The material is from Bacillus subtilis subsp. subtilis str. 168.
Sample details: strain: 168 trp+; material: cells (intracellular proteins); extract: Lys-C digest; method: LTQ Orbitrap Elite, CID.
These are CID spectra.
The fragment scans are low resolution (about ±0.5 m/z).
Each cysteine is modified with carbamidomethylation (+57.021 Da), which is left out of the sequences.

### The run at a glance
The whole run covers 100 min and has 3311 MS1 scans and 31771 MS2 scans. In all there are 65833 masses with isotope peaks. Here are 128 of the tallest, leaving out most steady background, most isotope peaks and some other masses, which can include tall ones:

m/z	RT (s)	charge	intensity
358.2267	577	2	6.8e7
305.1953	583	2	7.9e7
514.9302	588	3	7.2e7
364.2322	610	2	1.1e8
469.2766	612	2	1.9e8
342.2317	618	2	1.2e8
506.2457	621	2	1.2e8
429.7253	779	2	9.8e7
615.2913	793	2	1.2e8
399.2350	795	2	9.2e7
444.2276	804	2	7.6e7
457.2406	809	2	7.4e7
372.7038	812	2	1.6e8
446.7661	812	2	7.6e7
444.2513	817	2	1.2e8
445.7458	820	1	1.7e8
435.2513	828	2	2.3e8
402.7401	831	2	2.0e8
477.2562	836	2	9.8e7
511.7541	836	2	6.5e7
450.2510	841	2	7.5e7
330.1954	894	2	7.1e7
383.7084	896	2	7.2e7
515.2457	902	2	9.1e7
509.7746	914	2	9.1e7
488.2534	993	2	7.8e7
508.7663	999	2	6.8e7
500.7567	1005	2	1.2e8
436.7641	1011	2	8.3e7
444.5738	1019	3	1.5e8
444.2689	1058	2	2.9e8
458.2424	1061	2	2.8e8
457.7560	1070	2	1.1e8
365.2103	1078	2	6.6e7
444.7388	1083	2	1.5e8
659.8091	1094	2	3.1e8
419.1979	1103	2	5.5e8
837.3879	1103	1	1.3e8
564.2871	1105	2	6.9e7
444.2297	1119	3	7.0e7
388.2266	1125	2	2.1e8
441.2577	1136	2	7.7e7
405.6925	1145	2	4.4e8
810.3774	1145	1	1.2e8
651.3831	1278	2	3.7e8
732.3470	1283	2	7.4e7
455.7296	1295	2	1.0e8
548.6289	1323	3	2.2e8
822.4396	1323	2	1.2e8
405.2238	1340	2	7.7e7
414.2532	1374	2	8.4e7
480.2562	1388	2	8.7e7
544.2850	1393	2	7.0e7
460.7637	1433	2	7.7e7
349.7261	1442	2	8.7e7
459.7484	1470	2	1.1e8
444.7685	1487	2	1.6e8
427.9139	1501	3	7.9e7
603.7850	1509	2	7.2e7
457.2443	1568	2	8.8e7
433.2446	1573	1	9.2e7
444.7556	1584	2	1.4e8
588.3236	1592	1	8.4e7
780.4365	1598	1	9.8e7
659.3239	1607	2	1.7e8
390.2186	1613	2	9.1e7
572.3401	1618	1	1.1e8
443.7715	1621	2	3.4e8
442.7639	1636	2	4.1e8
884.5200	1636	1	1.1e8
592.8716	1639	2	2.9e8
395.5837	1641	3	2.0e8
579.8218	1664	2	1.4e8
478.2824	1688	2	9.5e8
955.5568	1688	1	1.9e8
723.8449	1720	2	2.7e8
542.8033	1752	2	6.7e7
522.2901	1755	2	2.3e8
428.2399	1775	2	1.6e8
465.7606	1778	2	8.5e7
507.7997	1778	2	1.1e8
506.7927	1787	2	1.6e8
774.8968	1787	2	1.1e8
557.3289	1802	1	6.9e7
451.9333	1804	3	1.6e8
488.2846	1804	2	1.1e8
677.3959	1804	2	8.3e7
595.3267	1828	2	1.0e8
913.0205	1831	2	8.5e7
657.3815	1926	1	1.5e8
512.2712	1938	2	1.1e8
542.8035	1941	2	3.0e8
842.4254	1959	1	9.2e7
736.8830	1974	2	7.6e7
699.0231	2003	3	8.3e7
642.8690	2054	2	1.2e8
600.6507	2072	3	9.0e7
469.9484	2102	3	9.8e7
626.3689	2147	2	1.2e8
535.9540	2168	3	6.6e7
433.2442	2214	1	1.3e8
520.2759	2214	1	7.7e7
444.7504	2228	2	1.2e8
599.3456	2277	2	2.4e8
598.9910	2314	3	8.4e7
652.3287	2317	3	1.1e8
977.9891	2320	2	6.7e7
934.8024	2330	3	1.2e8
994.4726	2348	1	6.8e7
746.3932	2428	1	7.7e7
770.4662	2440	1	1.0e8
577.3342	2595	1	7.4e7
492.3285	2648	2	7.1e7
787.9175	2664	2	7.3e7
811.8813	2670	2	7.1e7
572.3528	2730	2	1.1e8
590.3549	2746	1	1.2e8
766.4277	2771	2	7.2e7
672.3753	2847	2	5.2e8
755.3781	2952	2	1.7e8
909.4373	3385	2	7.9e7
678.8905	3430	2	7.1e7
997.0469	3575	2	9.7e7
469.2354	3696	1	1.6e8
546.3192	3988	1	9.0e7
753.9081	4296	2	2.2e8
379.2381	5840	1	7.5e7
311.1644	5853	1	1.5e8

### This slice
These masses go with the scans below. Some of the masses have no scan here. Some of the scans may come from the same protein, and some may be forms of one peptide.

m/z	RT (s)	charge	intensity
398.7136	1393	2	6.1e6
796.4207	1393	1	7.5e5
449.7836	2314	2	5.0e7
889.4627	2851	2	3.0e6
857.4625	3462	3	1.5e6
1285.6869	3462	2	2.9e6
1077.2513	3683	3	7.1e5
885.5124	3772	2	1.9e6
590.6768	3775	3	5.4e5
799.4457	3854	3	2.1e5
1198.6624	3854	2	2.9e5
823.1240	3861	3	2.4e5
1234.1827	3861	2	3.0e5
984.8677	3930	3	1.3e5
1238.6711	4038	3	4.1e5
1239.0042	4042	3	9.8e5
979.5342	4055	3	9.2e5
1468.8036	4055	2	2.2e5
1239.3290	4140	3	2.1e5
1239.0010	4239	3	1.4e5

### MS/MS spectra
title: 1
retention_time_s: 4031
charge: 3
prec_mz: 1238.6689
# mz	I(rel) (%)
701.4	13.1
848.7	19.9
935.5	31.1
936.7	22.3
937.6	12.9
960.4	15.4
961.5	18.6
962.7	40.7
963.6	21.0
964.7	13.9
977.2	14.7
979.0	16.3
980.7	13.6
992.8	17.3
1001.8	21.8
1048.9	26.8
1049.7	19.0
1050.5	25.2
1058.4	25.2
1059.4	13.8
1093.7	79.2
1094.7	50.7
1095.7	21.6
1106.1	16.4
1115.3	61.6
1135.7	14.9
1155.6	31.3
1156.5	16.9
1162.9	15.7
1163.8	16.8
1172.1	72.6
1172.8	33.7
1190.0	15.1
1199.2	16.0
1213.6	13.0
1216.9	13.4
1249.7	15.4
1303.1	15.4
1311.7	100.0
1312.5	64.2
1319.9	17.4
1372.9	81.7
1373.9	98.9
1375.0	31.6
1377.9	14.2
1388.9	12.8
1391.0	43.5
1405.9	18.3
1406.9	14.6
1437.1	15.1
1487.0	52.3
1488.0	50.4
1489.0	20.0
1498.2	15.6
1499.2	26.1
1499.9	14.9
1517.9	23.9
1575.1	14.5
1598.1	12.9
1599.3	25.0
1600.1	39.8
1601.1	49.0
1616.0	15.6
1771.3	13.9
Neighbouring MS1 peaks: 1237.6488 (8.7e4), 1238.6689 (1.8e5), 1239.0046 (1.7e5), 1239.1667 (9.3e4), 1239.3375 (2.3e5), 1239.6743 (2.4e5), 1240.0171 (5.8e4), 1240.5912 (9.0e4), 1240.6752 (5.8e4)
Suggested sequence: LEELGVHAIMPGASPIGSGQGILNPLNLSFIIEQAK (probable, 90%)
Ions assigned:
ion	m/z
y7	848.7
y8	935.5
y8 iso1	936.7
b9	962.7
b9 iso1	963.6
b21-H2O^2	992.8
b21^2	1001.8
y20^2	1050.5
b22^2 or y31^3	1058.4
b10	1093.7
b10 iso1	1094.7
y22^2	1155.6
y10 or b24-H2O^2	1162.9
b24^2	1172.1
y23-H2O^2	1190.0
y26^2	1311.7
y12	1372.9
a14	1377.9
b14	1405.9
b14 iso1	1406.9
y13	1487.0
y13 iso1	1488.0
b16-H2O	1598.1
y14	1600.1
y14 iso1	1601.1
b16	1616.0

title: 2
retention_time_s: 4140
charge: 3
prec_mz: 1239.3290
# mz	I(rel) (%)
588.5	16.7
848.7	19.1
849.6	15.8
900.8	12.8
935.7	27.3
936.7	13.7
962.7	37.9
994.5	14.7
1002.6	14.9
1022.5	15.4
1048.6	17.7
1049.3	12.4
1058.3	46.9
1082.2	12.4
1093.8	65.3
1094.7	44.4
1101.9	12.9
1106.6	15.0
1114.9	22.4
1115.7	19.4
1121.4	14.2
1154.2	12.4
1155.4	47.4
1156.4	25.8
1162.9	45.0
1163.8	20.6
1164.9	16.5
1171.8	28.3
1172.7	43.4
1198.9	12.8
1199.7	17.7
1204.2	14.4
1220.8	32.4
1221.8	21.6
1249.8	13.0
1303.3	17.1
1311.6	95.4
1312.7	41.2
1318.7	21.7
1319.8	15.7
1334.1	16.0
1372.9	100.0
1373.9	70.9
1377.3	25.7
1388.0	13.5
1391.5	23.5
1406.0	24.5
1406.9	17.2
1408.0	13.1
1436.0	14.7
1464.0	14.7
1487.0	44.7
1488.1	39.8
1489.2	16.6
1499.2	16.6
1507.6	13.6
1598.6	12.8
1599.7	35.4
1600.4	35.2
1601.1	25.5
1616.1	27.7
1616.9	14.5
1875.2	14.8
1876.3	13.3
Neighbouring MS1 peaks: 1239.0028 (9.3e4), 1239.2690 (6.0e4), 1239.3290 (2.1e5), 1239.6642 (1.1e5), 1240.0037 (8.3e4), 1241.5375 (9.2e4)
Suggested sequence: LEELGVHAIMPGASPIGSGQGILN(deam)PLNLSFIIEQAK as its M+1 isotope (likely, 80%)
Ions assigned:
ion	m/z
y5	588.5
y7	848.7
y8	935.7
y8 iso1	936.7
b9	962.7
y19^2	1022.5
b22-H2O^2	1049.3
b22^2	1058.3
b10	1093.8
b10 iso1	1094.7
b23^2	1114.9
y10	1162.9
y10 iso1	1163.8
b25^2	1220.8
y26^2	1311.6
y12	1372.9
y12 iso1	1373.9
b14	1406.0
b14 iso1	1406.9
y14	1601.1
b16 or y32^2	1616.1

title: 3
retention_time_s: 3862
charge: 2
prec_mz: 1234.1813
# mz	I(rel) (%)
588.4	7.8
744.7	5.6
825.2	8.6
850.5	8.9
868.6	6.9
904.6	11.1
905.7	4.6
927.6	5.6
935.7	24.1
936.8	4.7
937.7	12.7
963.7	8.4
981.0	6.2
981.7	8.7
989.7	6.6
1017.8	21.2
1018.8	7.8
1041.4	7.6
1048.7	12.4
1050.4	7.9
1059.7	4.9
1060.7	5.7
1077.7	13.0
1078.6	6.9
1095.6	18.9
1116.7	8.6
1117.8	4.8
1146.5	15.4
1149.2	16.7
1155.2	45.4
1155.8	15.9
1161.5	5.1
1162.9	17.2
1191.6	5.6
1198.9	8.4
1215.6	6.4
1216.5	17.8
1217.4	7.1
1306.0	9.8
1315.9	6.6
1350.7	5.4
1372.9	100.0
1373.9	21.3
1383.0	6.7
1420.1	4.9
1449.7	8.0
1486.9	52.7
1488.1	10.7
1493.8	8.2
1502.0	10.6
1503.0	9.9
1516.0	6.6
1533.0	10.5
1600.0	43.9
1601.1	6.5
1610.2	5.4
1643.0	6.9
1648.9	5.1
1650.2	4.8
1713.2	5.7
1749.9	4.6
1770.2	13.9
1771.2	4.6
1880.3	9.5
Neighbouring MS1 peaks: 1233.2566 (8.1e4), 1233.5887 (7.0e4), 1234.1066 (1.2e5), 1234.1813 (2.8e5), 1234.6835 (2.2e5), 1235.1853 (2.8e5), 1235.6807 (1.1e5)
Against scan 1, the neutral mass is about 1246.64 Da lighter. Shared peaks include that scan's y8, y12, y13, y14, y20^2 and y22^2.
Suggested sequence: ASPIGSGQGILNPLNLSFIIEQAK (confident, 99%)
Ions assigned:
ion	m/z
y5	588.4
b10-H2O	850.5
b10	868.6
y8	935.7
y8 iso1	936.8
b11-H2O	963.7
b11	981.7
y20-H2O^2	1041.4
y9	1048.7
y20^2	1050.4
b12-H2O	1077.7
y22-H2O^2	1146.5
y22^2	1155.2
y10	1162.9
y23^2	1198.9
b14	1306.0
y12	1372.9
y12 iso1	1373.9
b15	1420.1
y13	1486.9
y13 iso1	1488.1
b16-NH3	1516.0
b16	1533.0
y14	1600.0
y14 iso1	1601.1
y15	1713.2
y16	1770.2
y16 iso1	1771.2
b19	1880.3

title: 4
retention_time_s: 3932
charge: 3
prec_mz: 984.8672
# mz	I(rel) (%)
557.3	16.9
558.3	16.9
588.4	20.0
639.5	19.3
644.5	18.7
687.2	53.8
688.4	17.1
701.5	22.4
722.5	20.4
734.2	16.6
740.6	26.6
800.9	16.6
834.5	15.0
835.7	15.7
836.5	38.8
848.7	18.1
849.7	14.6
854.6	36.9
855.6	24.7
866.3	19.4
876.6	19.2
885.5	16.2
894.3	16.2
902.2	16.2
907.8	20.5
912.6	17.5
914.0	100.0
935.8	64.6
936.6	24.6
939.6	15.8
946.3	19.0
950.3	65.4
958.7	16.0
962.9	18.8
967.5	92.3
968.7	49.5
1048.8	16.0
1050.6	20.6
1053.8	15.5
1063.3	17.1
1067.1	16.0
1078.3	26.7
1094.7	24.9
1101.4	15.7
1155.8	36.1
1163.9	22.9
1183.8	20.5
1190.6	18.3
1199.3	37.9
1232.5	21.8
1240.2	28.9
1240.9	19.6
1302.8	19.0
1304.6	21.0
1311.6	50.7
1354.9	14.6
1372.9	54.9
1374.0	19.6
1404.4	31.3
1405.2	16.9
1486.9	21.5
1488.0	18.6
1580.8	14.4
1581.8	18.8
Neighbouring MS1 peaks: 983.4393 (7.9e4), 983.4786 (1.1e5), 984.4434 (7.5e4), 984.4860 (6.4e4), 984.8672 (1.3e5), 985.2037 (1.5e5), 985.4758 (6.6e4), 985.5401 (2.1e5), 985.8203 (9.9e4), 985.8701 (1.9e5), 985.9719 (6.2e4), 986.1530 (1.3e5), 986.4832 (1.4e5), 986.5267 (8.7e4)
Relative to scan 3, the neutral mass is about 485.23 Da heavier. Recurring here: scan 3's y5, y8, y9, y12 and y13.
Suggested sequence: AIM(ox)PGASPIGSGQGILNPLNLSFIIEQAK (probable, 95%)
Ions assigned:
ion	m/z
b6	557.3
y5	588.4
b7	644.5
y12^2	687.2
y6	701.5
b16^2	734.2
b9-H2O	836.5
y7	848.7
b9	854.6
b9 iso1	855.6
y16^2	885.5
y8	935.8
y8 iso1	936.6
y9	1048.8
b26^2	1304.6
y26^2	1311.6
y12-H2O	1354.9
y12	1372.9
y12 iso1	1374.0
y13	1486.9
y13 iso1	1488.0

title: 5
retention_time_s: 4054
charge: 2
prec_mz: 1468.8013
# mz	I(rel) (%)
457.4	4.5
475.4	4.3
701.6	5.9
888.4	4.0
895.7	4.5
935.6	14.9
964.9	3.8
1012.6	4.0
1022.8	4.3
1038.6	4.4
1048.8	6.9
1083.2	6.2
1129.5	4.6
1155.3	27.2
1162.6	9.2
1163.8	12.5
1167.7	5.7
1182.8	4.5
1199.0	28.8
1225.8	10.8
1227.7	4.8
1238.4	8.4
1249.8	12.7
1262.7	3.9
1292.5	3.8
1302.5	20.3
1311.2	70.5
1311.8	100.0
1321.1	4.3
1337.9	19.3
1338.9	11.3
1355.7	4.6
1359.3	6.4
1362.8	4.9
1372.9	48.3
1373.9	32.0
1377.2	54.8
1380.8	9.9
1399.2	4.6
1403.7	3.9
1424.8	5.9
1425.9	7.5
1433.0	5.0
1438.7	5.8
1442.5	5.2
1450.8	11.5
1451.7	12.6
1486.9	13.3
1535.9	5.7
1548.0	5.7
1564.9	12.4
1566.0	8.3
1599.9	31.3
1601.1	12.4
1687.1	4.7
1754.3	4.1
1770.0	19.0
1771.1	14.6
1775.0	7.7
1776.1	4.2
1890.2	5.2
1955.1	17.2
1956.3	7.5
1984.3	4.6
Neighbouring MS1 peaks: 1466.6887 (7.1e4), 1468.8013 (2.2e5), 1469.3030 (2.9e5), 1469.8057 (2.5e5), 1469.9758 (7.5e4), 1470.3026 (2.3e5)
Compared with scan 4, this peptide measures about 15.99 Da lighter. The peaks in common include that scan's y6, y8, y9, y12, y13 and y26^2.
Suggested sequence: AIMPGASPIGSGQGILNPLNLSFIIEQAK (confident, 99%)
Ions assigned:
ion	m/z
y4-H2O	457.4
y4	475.4
y6	701.6
b10	895.7
y8	935.6
y19-H2O^2	1012.6
y9	1048.8
y22^2	1155.3
y10	1162.6
b13	1167.7
y23^2	1199.0
y25^2	1262.7
y26-H2O^2	1302.5
y26^2	1311.2
b15	1337.9
b15 iso1	1338.9
y12-NH3	1355.7
y12	1372.9
y12 iso1	1373.9
y27^2	1377.2
b16	1450.8
b16 iso1	1451.7
y13	1486.9
b17-NH3	1548.0
b17	1564.9
b17 iso1	1566.0
y14	1599.9
y14 iso1	1601.1
y16	1770.0
y16 iso1	1771.1
b19	1775.0
b19 iso1	1776.1
y18	1955.1
y18 iso1	1956.3

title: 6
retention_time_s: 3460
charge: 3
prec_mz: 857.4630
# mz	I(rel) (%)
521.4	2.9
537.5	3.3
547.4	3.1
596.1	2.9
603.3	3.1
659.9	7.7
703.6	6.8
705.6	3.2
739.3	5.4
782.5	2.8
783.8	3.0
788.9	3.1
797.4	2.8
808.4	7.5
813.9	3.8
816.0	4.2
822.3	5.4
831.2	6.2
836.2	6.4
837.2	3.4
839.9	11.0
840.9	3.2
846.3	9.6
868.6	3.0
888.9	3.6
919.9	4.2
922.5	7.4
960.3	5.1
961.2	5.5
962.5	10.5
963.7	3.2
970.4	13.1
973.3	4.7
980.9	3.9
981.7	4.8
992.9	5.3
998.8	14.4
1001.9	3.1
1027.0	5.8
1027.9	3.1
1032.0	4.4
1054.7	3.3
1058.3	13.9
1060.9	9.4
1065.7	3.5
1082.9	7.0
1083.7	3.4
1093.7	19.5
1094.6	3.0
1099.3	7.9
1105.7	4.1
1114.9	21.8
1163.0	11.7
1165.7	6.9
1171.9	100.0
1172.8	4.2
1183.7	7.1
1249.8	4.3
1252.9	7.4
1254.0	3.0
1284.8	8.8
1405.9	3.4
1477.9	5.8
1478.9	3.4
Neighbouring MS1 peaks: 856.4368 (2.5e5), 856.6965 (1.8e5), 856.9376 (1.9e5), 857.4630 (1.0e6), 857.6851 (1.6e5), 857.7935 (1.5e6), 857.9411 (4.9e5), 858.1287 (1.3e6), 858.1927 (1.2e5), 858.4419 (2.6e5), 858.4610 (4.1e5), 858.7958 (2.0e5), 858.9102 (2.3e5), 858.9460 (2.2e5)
Against scan 1, this peptide measures about 1143.62 Da lighter. Shared peaks include scan 1's b9, b10, b14 and b24^2.
Suggested sequence: LEELGVHAIMPGASPIGSGQGILNPL (probable, 90%)
Ions assigned:
ion	m/z
b13^2	659.9
b14^2	703.6
b9	962.5
b22^2	1058.3
b10	1093.7
b10 iso1	1094.6
b23^2	1114.9
b24-H2O^2	1163.0
y12	1165.7
b24^2	1171.9
y13	1252.9
y13 iso1	1254.0
b14	1405.9
y16	1477.9
y16 iso1	1478.9

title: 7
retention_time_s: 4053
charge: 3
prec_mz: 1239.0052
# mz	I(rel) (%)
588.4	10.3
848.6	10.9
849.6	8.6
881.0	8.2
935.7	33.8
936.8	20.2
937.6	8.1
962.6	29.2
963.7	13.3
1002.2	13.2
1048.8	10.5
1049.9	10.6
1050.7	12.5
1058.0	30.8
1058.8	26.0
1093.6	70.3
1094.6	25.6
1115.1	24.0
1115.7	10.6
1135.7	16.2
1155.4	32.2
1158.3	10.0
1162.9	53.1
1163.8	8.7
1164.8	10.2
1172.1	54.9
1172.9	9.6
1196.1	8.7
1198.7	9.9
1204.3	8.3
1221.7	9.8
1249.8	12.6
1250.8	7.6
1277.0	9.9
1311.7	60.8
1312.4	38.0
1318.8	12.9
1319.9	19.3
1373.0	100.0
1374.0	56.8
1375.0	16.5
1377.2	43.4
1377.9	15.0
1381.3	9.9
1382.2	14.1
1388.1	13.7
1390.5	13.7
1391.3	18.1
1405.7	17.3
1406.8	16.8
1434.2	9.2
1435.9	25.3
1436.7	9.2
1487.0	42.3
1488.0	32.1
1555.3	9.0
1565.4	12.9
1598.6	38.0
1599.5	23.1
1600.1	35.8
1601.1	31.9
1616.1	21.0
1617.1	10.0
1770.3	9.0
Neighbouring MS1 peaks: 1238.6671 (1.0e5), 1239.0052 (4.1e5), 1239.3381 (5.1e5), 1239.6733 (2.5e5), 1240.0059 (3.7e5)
Suggested sequence: LEELGVHAIMPGASPIGSGQ(deam)GILNPLNLSFIIEQAK (possible, 40%) / LEELGVHAIMPGASPIGSGQGILNPLNLSFIIEQAK as its M+1 isotope (unlikely, 25%) / LEELGVHAIMPGASPIGSGQGILN(deam)PLNLSFIIEQAK (unlikely, 5%)
Ions assigned, taking the likeliest candidate:
ion	m/z
y5	588.4
y7	848.6
y8	935.7
y8 iso1	936.8
b9	962.6
b9 iso1	963.7
b21^2	1002.2
y9	1048.8
b22-H2O^2	1049.9
y20^2	1050.7
b10	1093.6
b10 iso1	1094.6
y10	1162.9
y10 iso1	1163.8
b24^2	1172.1
y26^2	1311.7
b13	1318.8
y12	1373.0
y12 iso1	1374.0
y27^2	1377.2
b14	1405.7
b14 iso1	1406.8
y28^2 or b29^2	1434.2
y13	1487.0
y13 iso1	1488.0
y14	1600.1
y14 iso1	1601.1
b16 or y32^2	1616.1
y16	1770.3

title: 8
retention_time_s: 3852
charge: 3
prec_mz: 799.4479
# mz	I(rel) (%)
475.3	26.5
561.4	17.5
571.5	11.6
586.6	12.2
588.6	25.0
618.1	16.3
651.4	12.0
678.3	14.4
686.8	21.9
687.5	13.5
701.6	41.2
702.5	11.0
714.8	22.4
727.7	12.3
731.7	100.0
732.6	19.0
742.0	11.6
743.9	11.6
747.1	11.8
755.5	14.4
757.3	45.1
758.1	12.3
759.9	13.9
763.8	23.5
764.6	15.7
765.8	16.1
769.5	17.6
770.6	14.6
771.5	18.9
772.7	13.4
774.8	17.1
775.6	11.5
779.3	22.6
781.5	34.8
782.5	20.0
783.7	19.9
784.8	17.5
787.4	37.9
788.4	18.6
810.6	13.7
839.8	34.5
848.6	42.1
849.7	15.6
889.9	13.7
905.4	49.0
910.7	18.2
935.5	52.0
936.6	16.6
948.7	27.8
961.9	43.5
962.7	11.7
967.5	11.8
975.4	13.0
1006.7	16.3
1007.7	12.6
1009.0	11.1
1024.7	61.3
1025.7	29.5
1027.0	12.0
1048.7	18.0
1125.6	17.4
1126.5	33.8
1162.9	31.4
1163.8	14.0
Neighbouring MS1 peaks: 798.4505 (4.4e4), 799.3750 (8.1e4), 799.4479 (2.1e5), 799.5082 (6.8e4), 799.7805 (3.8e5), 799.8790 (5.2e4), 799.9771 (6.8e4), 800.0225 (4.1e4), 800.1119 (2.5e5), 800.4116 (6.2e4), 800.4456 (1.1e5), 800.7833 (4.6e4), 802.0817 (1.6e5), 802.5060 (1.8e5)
Relative to scan 3, this peptide measures about 71.03 Da lighter. The peaks in common include scan 3's y5, y8, y9 and y10. Shifted by that mass: scan 3's b11 to 910.7 (b10 here).
Suggested sequence: SPIGSGQGILNPLNLSFIIEQAK (probable, 90%)
Ions assigned:
ion	m/z
y4	475.3
b12^2	561.4
y5	588.6
b13^2	618.1
y6	701.6
y6 iso1	702.5
b15^2	731.7
b17-H2O^2	839.8
y7	848.6
y7 iso1	849.7
b18^2	905.4
b10	910.7
y8	935.5
y8 iso1	936.6
b19^2	961.9
b11	1024.7
b11 iso1	1025.7
y9	1048.7
y10	1162.9
y10 iso1	1163.8

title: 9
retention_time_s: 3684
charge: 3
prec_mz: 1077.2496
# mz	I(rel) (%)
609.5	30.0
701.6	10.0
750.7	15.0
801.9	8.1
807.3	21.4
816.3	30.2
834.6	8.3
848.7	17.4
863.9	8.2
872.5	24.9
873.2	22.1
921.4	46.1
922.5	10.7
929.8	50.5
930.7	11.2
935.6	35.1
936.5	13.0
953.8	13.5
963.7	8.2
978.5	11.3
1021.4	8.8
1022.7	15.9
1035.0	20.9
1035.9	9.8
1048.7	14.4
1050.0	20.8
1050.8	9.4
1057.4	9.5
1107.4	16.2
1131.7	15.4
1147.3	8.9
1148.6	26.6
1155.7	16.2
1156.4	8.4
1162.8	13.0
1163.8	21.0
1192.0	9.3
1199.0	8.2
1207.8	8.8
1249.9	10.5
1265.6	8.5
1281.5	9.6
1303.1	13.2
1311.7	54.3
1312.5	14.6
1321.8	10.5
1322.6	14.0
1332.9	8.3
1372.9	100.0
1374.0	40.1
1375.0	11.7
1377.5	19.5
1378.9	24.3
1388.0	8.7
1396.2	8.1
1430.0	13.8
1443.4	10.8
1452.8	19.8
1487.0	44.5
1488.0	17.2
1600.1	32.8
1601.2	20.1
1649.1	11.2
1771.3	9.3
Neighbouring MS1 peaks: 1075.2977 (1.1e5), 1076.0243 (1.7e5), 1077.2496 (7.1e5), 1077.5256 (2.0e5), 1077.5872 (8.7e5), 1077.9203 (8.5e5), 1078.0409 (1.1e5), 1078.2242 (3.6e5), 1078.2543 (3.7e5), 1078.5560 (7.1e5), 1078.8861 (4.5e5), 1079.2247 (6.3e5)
Relative to scan 5, the neutral mass is about 293.14 Da heavier. The peaks in common include that scan's y6, y8, y9, y10, y12, y13, y14 and y23^2.
Suggested sequence: GVHAIMPGASPIGSGQGILNPLNLSFIIEQAK (confident, 99%)
Ions assigned:
ion	m/z
b6	609.5
y6	701.6
b17-H2O^2	750.7
b18-H2O^2	807.3
b18^2	816.3
b9	834.6
y7	848.7
b19-H2O^2	863.9
b19^2	872.5
b20^2	929.8
y8	935.6
y8 iso1	936.5
y18^2 or b21^2	978.5
b22^2	1035.0
y9	1048.7
b12	1131.7
b24^2	1148.6
y10	1162.8
b25^2	1192.0
y23^2	1199.0
b26^2	1265.6
y26^2	1311.7
b27^2	1321.8
b15	1332.9
y12	1372.9
y12 iso1	1374.0
y13	1487.0
y13 iso1	1488.0
y14	1600.1
y14 iso1	1601.2

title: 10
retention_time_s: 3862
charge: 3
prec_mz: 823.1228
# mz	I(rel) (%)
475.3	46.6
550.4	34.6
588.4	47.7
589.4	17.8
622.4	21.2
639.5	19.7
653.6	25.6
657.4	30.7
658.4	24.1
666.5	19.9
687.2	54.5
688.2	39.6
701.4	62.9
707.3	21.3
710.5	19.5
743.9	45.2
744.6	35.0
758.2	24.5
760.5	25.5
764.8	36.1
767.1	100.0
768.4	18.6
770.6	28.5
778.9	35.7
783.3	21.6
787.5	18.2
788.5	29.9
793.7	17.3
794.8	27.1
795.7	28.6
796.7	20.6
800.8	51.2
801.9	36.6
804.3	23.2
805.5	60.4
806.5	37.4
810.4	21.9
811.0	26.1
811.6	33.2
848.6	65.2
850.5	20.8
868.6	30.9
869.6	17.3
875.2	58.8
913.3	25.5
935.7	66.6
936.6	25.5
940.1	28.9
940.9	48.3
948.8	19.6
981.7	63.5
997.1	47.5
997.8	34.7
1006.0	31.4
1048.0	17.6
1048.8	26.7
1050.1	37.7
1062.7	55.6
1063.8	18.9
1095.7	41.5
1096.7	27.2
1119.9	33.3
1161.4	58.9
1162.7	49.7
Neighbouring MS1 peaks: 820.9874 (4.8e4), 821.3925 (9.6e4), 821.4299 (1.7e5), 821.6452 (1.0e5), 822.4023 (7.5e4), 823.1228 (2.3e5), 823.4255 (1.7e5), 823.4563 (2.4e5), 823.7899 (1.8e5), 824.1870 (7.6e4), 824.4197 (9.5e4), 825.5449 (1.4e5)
The same neutral mass as scan 3, in a different charge state and at about the same time. Shared peaks include that scan's b10, b11, y5, y8, y9, y10 and y20^2.
Suggested sequence: ASPIGSGQGILNPLNLSFIIEQAK (probable, 90%)
Ions assigned:
ion	m/z
y4	475.3
y5	588.4
y5 iso1	589.4
b14^2	653.6
y12^2	687.2
y6	701.4
b15^2	710.5
y13^2	743.9
b16-H2O^2	758.2
b16^2	767.1
y14^2	800.8
y7	848.6
b10-H2O	850.5
b10	868.6
b10 iso1	869.6
b18-H2O^2	875.2
y8	935.7
y8 iso1	936.6
b19^2	940.9
b11	981.7
b20^2	997.1
y9	1048.8
y20^2	1050.1
b12	1095.7
b12 iso1	1096.7
b23^2	1161.4
y10	1162.7

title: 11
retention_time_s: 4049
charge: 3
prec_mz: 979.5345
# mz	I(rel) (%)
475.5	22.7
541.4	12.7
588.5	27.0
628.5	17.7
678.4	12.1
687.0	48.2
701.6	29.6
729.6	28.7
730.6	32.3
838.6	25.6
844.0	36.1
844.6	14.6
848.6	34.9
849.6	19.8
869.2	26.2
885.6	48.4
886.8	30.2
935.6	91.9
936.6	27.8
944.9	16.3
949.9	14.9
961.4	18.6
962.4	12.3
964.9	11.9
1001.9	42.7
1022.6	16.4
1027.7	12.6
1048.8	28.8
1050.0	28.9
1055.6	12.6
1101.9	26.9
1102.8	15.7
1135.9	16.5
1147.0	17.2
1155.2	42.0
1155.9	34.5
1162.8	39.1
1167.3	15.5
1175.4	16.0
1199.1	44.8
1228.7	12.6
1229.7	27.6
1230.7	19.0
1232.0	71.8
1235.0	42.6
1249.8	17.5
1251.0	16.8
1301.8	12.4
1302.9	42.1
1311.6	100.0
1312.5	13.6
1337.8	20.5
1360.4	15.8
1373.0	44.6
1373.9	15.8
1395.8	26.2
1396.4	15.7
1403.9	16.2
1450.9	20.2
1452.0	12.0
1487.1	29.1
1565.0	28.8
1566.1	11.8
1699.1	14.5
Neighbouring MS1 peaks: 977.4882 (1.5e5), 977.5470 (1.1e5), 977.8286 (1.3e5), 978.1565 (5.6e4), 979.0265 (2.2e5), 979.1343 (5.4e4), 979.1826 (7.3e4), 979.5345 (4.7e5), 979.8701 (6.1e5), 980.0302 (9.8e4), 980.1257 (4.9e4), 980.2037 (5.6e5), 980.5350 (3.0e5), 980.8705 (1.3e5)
Same neutral mass as scan 5, in a different charge state and at about the same time. Shared peaks include that scan's y8, y9, y10, y12, y13, y22^2, y23^2 and y26^2.
Suggested sequence: AIMPGASPIGSGQGILNPLNLSFIIEQAK (confident, 99%)
Ions assigned:
ion	m/z
y4	475.5
b6	541.4
y5	588.5
b7	628.5
y12^2	687.0
y6	701.6
b9	838.6
y7	848.6
y7 iso1	849.6
y16^2	885.6
y8	935.6
y8 iso1	936.6
y17^2	949.9
b21^2	1001.9
y9	1048.8
y22^2	1155.2
y10	1162.8
b24^2	1175.4
y23^2	1199.1
b25^2	1232.0
y26^2	1311.6
b15	1337.8
b27^2	1360.4
y12	1373.0
y12 iso1	1373.9
b28^2	1395.8
b16	1450.9
b16 iso1	1452.0
y13	1487.1
b17	1565.0
b17 iso1	1566.1

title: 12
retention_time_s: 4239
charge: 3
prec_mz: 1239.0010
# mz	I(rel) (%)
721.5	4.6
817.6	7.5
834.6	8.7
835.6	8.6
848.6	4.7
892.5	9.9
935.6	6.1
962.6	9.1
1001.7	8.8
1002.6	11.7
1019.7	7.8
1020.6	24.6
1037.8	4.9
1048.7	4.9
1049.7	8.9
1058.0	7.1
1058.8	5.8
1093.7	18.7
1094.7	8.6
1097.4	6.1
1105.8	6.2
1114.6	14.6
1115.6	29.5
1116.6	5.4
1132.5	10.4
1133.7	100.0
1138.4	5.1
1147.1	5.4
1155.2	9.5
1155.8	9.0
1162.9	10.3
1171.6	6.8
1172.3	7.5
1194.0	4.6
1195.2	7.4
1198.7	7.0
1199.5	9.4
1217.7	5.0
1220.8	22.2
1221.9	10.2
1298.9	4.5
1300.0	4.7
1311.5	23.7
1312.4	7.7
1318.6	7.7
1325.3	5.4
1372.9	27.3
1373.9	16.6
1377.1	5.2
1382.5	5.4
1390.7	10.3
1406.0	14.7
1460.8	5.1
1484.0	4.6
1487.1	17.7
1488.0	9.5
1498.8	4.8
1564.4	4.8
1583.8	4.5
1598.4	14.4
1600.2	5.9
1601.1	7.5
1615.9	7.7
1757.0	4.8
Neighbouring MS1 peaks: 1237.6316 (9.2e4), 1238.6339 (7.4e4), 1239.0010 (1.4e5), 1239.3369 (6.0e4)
Suggested sequence: LEELGVHAIMPGASPIGSGQGILNPLNLSFIIEQAK as its M+1 isotope (possible, 45%) / LEELGVHAIMPGASPIGSGQGILN(deam)PLNLSFIIEQAK (unlikely, 20%) / LEELGVHAIMPGASPIGSGQGILNPLN(deam)LSFIIEQAK (unlikely, 15%)
Ions assigned, taking the likeliest candidate:
ion	m/z
y7	848.6
y8	935.6
b9	962.6
b21^2	1001.7
y9	1048.7
b10	1093.7
b10 iso1	1094.7
b23-H2O^2	1105.8
b23^2	1114.6
y22^2	1155.2
y10 or b24-H2O^2	1162.9
y23^2	1198.7
y26^2	1311.5
y12	1372.9
y12 iso1	1373.9
y27^2	1377.1
b28^2	1390.7
b14	1406.0
y13	1487.1
y13 iso1	1488.0
b16	1615.9

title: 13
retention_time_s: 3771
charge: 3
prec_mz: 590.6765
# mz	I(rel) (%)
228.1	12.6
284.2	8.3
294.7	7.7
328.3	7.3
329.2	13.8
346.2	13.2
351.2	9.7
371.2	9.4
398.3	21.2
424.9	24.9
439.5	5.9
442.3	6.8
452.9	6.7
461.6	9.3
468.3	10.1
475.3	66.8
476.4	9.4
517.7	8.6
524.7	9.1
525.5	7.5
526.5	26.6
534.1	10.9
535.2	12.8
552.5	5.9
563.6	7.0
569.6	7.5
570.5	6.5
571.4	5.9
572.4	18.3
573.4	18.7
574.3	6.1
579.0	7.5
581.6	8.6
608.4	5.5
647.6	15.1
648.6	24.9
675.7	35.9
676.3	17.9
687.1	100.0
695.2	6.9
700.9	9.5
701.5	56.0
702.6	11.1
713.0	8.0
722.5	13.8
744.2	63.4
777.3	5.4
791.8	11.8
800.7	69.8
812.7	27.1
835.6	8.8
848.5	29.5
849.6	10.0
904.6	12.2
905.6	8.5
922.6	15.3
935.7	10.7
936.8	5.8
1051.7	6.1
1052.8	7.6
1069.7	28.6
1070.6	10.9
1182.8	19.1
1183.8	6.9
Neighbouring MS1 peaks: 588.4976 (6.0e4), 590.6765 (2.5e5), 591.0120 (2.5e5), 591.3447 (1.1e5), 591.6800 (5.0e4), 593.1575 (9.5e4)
Relative to scan 8, the neutral mass is about 626.31 Da lighter. Recurring here: that scan's y4, y6, y7 and y8. Shifted by that mass, divided by the ion's charge: scan 8's b10 to 284.2 (b3 here), b11 to 398.3 (b4 here), b19^2 to 648.6 (b12^2 here).
Suggested sequence: GILNPLNLSFIIEQAK (confident, 99%)
Ions assigned:
ion	m/z
b3	284.2
y5^2	294.7
y3-H2O	328.3
y3	346.2
y6^2	351.2
b4	398.3
y7^2	424.9
b9-H2O^2	452.9
y8^2	468.3
y4	475.3
y4 iso1	476.4
b10-H2O^2	526.5
b10^2	535.2
b6	608.4
b12^2	648.6
y12^2	687.1
y6	701.5
y6 iso1	702.6
b13^2	713.0
b7	722.5
y13^2	744.2
b14^2	777.3
y14^2	800.7
b15^2	812.7
b8	835.6
y7	848.5
y7 iso1	849.6
b9-H2O	904.6
b9-H2O iso1	905.6
b9	922.6
y8	935.7
y8 iso1	936.8
b10-H2O	1051.7
b10	1069.7
b10 iso1	1070.6
b11	1182.8
b11 iso1	1183.8

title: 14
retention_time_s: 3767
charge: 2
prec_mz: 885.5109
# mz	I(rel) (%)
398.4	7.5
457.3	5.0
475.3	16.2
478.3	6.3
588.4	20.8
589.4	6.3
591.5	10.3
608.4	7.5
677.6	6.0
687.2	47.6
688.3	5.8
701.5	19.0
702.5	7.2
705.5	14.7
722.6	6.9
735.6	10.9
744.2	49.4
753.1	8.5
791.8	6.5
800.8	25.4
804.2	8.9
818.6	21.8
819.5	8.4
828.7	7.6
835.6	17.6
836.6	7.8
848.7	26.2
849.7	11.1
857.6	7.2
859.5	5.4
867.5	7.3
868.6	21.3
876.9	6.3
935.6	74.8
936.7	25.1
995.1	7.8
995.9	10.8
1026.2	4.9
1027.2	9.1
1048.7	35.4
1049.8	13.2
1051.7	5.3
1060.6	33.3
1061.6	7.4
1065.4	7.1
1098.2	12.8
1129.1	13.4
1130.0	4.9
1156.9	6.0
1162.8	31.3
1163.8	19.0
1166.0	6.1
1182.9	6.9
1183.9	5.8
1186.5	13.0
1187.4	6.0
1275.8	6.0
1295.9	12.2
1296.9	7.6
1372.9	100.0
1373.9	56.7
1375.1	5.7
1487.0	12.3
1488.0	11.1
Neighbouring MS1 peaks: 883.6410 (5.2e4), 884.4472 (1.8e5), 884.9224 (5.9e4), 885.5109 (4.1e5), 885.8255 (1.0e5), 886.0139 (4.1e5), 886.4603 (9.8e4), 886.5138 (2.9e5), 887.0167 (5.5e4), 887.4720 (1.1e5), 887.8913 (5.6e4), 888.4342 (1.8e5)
The same neutral mass as scan 13, at another charge and at about the same time. Shared peaks include that scan's b11, y4, y6, y7, y8, y12^2, y13^2 and y14^2.
Suggested sequence: GILNPLNLSFIIEQAK (confident, 99%)
Ions assigned:
ion	m/z
b4	398.4
y4-H2O	457.3
y4	475.3
b5-NH3	478.3
y5	588.4
y5 iso1	589.4
b6-NH3	591.5
b6	608.4
y12^2	687.2
y6	701.5
y6 iso1	702.5
b7-NH3	705.5
b7	722.6
y13^2	744.2
y14^2	800.8
b8-NH3	818.6
b8-NH3 iso1	819.5
b8	835.6
b8 iso1	836.6
y7	848.7
y7 iso1	849.7
y8	935.6
y8 iso1	936.7
y9	1048.7
y9 iso1	1049.8
b10-H2O	1051.7
y10	1162.8
y10 iso1	1163.8
b11	1182.9
b11 iso1	1183.9
y11	1275.8
b12	1295.9
b12 iso1	1296.9
y12	1372.9
y12 iso1	1373.9
y13	1487.0
y13 iso1	1488.0

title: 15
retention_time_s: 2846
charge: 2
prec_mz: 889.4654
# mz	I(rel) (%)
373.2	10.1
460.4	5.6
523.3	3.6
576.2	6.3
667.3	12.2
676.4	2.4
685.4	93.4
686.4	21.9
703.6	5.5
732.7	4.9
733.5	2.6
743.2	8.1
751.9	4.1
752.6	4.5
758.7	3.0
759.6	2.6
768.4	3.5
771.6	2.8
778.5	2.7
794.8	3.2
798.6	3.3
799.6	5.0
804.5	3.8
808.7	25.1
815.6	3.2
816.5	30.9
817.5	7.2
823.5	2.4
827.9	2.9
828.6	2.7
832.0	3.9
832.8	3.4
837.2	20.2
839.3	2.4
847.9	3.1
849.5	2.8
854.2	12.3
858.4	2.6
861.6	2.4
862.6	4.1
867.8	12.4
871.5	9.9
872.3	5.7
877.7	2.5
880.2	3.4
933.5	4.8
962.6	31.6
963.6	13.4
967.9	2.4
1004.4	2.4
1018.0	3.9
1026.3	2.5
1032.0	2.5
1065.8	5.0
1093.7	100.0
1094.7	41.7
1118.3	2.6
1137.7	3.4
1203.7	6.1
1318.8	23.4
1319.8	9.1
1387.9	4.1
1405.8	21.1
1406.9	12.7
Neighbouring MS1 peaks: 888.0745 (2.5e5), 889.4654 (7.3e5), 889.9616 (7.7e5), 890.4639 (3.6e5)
Compared with scan 6, this peptide measures about 792.45 Da lighter. Shared peaks include that scan's b9, b10 and b14. Shifted by that mass: scan 6's y12 to 373.2 (y4 here), y13 to 460.4 (y5 here), y16 to 685.4 (y8 here).
Suggested sequence: LEELGVHAIMPGASPIGS (confident, 99%)
Ions assigned:
ion	m/z
y4	373.2
y5	460.4
y8	685.4
y8 iso1	686.4
b15-H2O^2	743.2
y16^2	768.4
b7	778.5
b16^2	808.7
y9	816.5
y9 iso1	817.5
b17^2	837.2
b8	849.5
b9	962.6
b9 iso1	963.6
b10	1093.7
b10 iso1	1094.7
y12	1137.7
b13	1318.8
b13 iso1	1319.8
b14-H2O	1387.9
b14	1405.8
y15	1406.9

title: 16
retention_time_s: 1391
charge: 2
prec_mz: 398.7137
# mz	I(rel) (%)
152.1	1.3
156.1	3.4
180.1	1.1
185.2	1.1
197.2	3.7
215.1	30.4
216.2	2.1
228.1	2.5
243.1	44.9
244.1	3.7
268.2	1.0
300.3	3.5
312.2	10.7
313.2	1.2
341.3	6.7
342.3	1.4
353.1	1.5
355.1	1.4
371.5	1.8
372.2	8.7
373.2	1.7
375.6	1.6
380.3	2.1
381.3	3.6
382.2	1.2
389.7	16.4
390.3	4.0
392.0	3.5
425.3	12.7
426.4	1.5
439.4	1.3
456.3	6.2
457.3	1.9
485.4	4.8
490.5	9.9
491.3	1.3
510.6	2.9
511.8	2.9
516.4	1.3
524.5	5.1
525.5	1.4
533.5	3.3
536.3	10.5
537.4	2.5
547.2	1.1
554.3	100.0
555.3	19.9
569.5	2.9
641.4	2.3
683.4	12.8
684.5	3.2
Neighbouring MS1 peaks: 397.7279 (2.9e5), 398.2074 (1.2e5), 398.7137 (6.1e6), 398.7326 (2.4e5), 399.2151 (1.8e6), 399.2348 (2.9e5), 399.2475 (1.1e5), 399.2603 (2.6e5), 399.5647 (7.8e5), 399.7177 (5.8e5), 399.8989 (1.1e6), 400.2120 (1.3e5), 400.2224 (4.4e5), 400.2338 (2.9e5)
Suggested sequence: LEELGVH (confident, 98%)
Ions assigned:
ion	m/z
y1	156.1
a2	215.1
b2	243.1
y3	312.2
b3	372.2
b3 iso1	373.2
precursor-H2O^2	389.7
y4	425.3
y4 iso1	426.4
b4	485.4
y5-H2O	536.3
y5-H2O iso1	537.4
y5	554.3
y5 iso1	555.3
b6	641.4
y6	683.4
y6 iso1	684.5

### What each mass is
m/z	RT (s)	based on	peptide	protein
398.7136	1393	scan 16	LEELGVH	thiG
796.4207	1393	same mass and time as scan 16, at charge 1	LEELGVH	thiG
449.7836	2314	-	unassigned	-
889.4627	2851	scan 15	LEELGVHAIMPGASPIGS	thiG
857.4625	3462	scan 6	LEELGVHAIMPGASPIGSGQGILNPL	thiG
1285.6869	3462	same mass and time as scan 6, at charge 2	LEELGVHAIMPGASPIGSGQGILNPL	thiG
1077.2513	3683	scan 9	GVHAIMPGASPIGSGQGILNPLNLSFIIEQAK	thiG
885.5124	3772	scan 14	GILNPLNLSFIIEQAK	thiG
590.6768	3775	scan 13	GILNPLNLSFIIEQAK	thiG
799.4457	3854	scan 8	SPIGSGQGILNPLNLSFIIEQAK	thiG
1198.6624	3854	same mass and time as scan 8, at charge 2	SPIGSGQGILNPLNLSFIIEQAK	thiG
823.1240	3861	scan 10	ASPIGSGQGILNPLNLSFIIEQAK	thiG
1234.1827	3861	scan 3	ASPIGSGQGILNPLNLSFIIEQAK	thiG
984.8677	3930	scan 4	AIM(ox)PGASPIGSGQGILNPLNLSFIIEQAK	thiG
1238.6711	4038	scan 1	LEELGVHAIMPGASPIGSGQGILNPLNLSFIIEQAK	thiG
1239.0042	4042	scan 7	LEELGVHAIMPGASPIGSGQ(deam)GILNPLNLSFIIEQAK (only a guess)	thiG, if the peptide is right
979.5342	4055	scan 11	AIMPGASPIGSGQGILNPLNLSFIIEQAK	thiG
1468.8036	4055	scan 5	AIMPGASPIGSGQGILNPLNLSFIIEQAK	thiG
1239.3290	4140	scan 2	LEELGVHAIMPGASPIGSGQGILN(deam)PLNLSFIIEQAK as its M+1 isotope (uncertain)	thiG, if the peptide is right
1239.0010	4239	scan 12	LEELGVHAIMPGASPIGSGQGILNPLNLSFIIEQAK as its M+1 isotope (modification uncertain)	thiG

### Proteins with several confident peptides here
- Scans 1, 3, 4, 5, 6, 8, 9, 10, 11, 12, 13, 14, 15 and 16: 9 peptides of Thiazole synthase (thiG, O31618). These scans cover residues 143-178 of its 256 residues. Scans 2 and 7 may belong here too.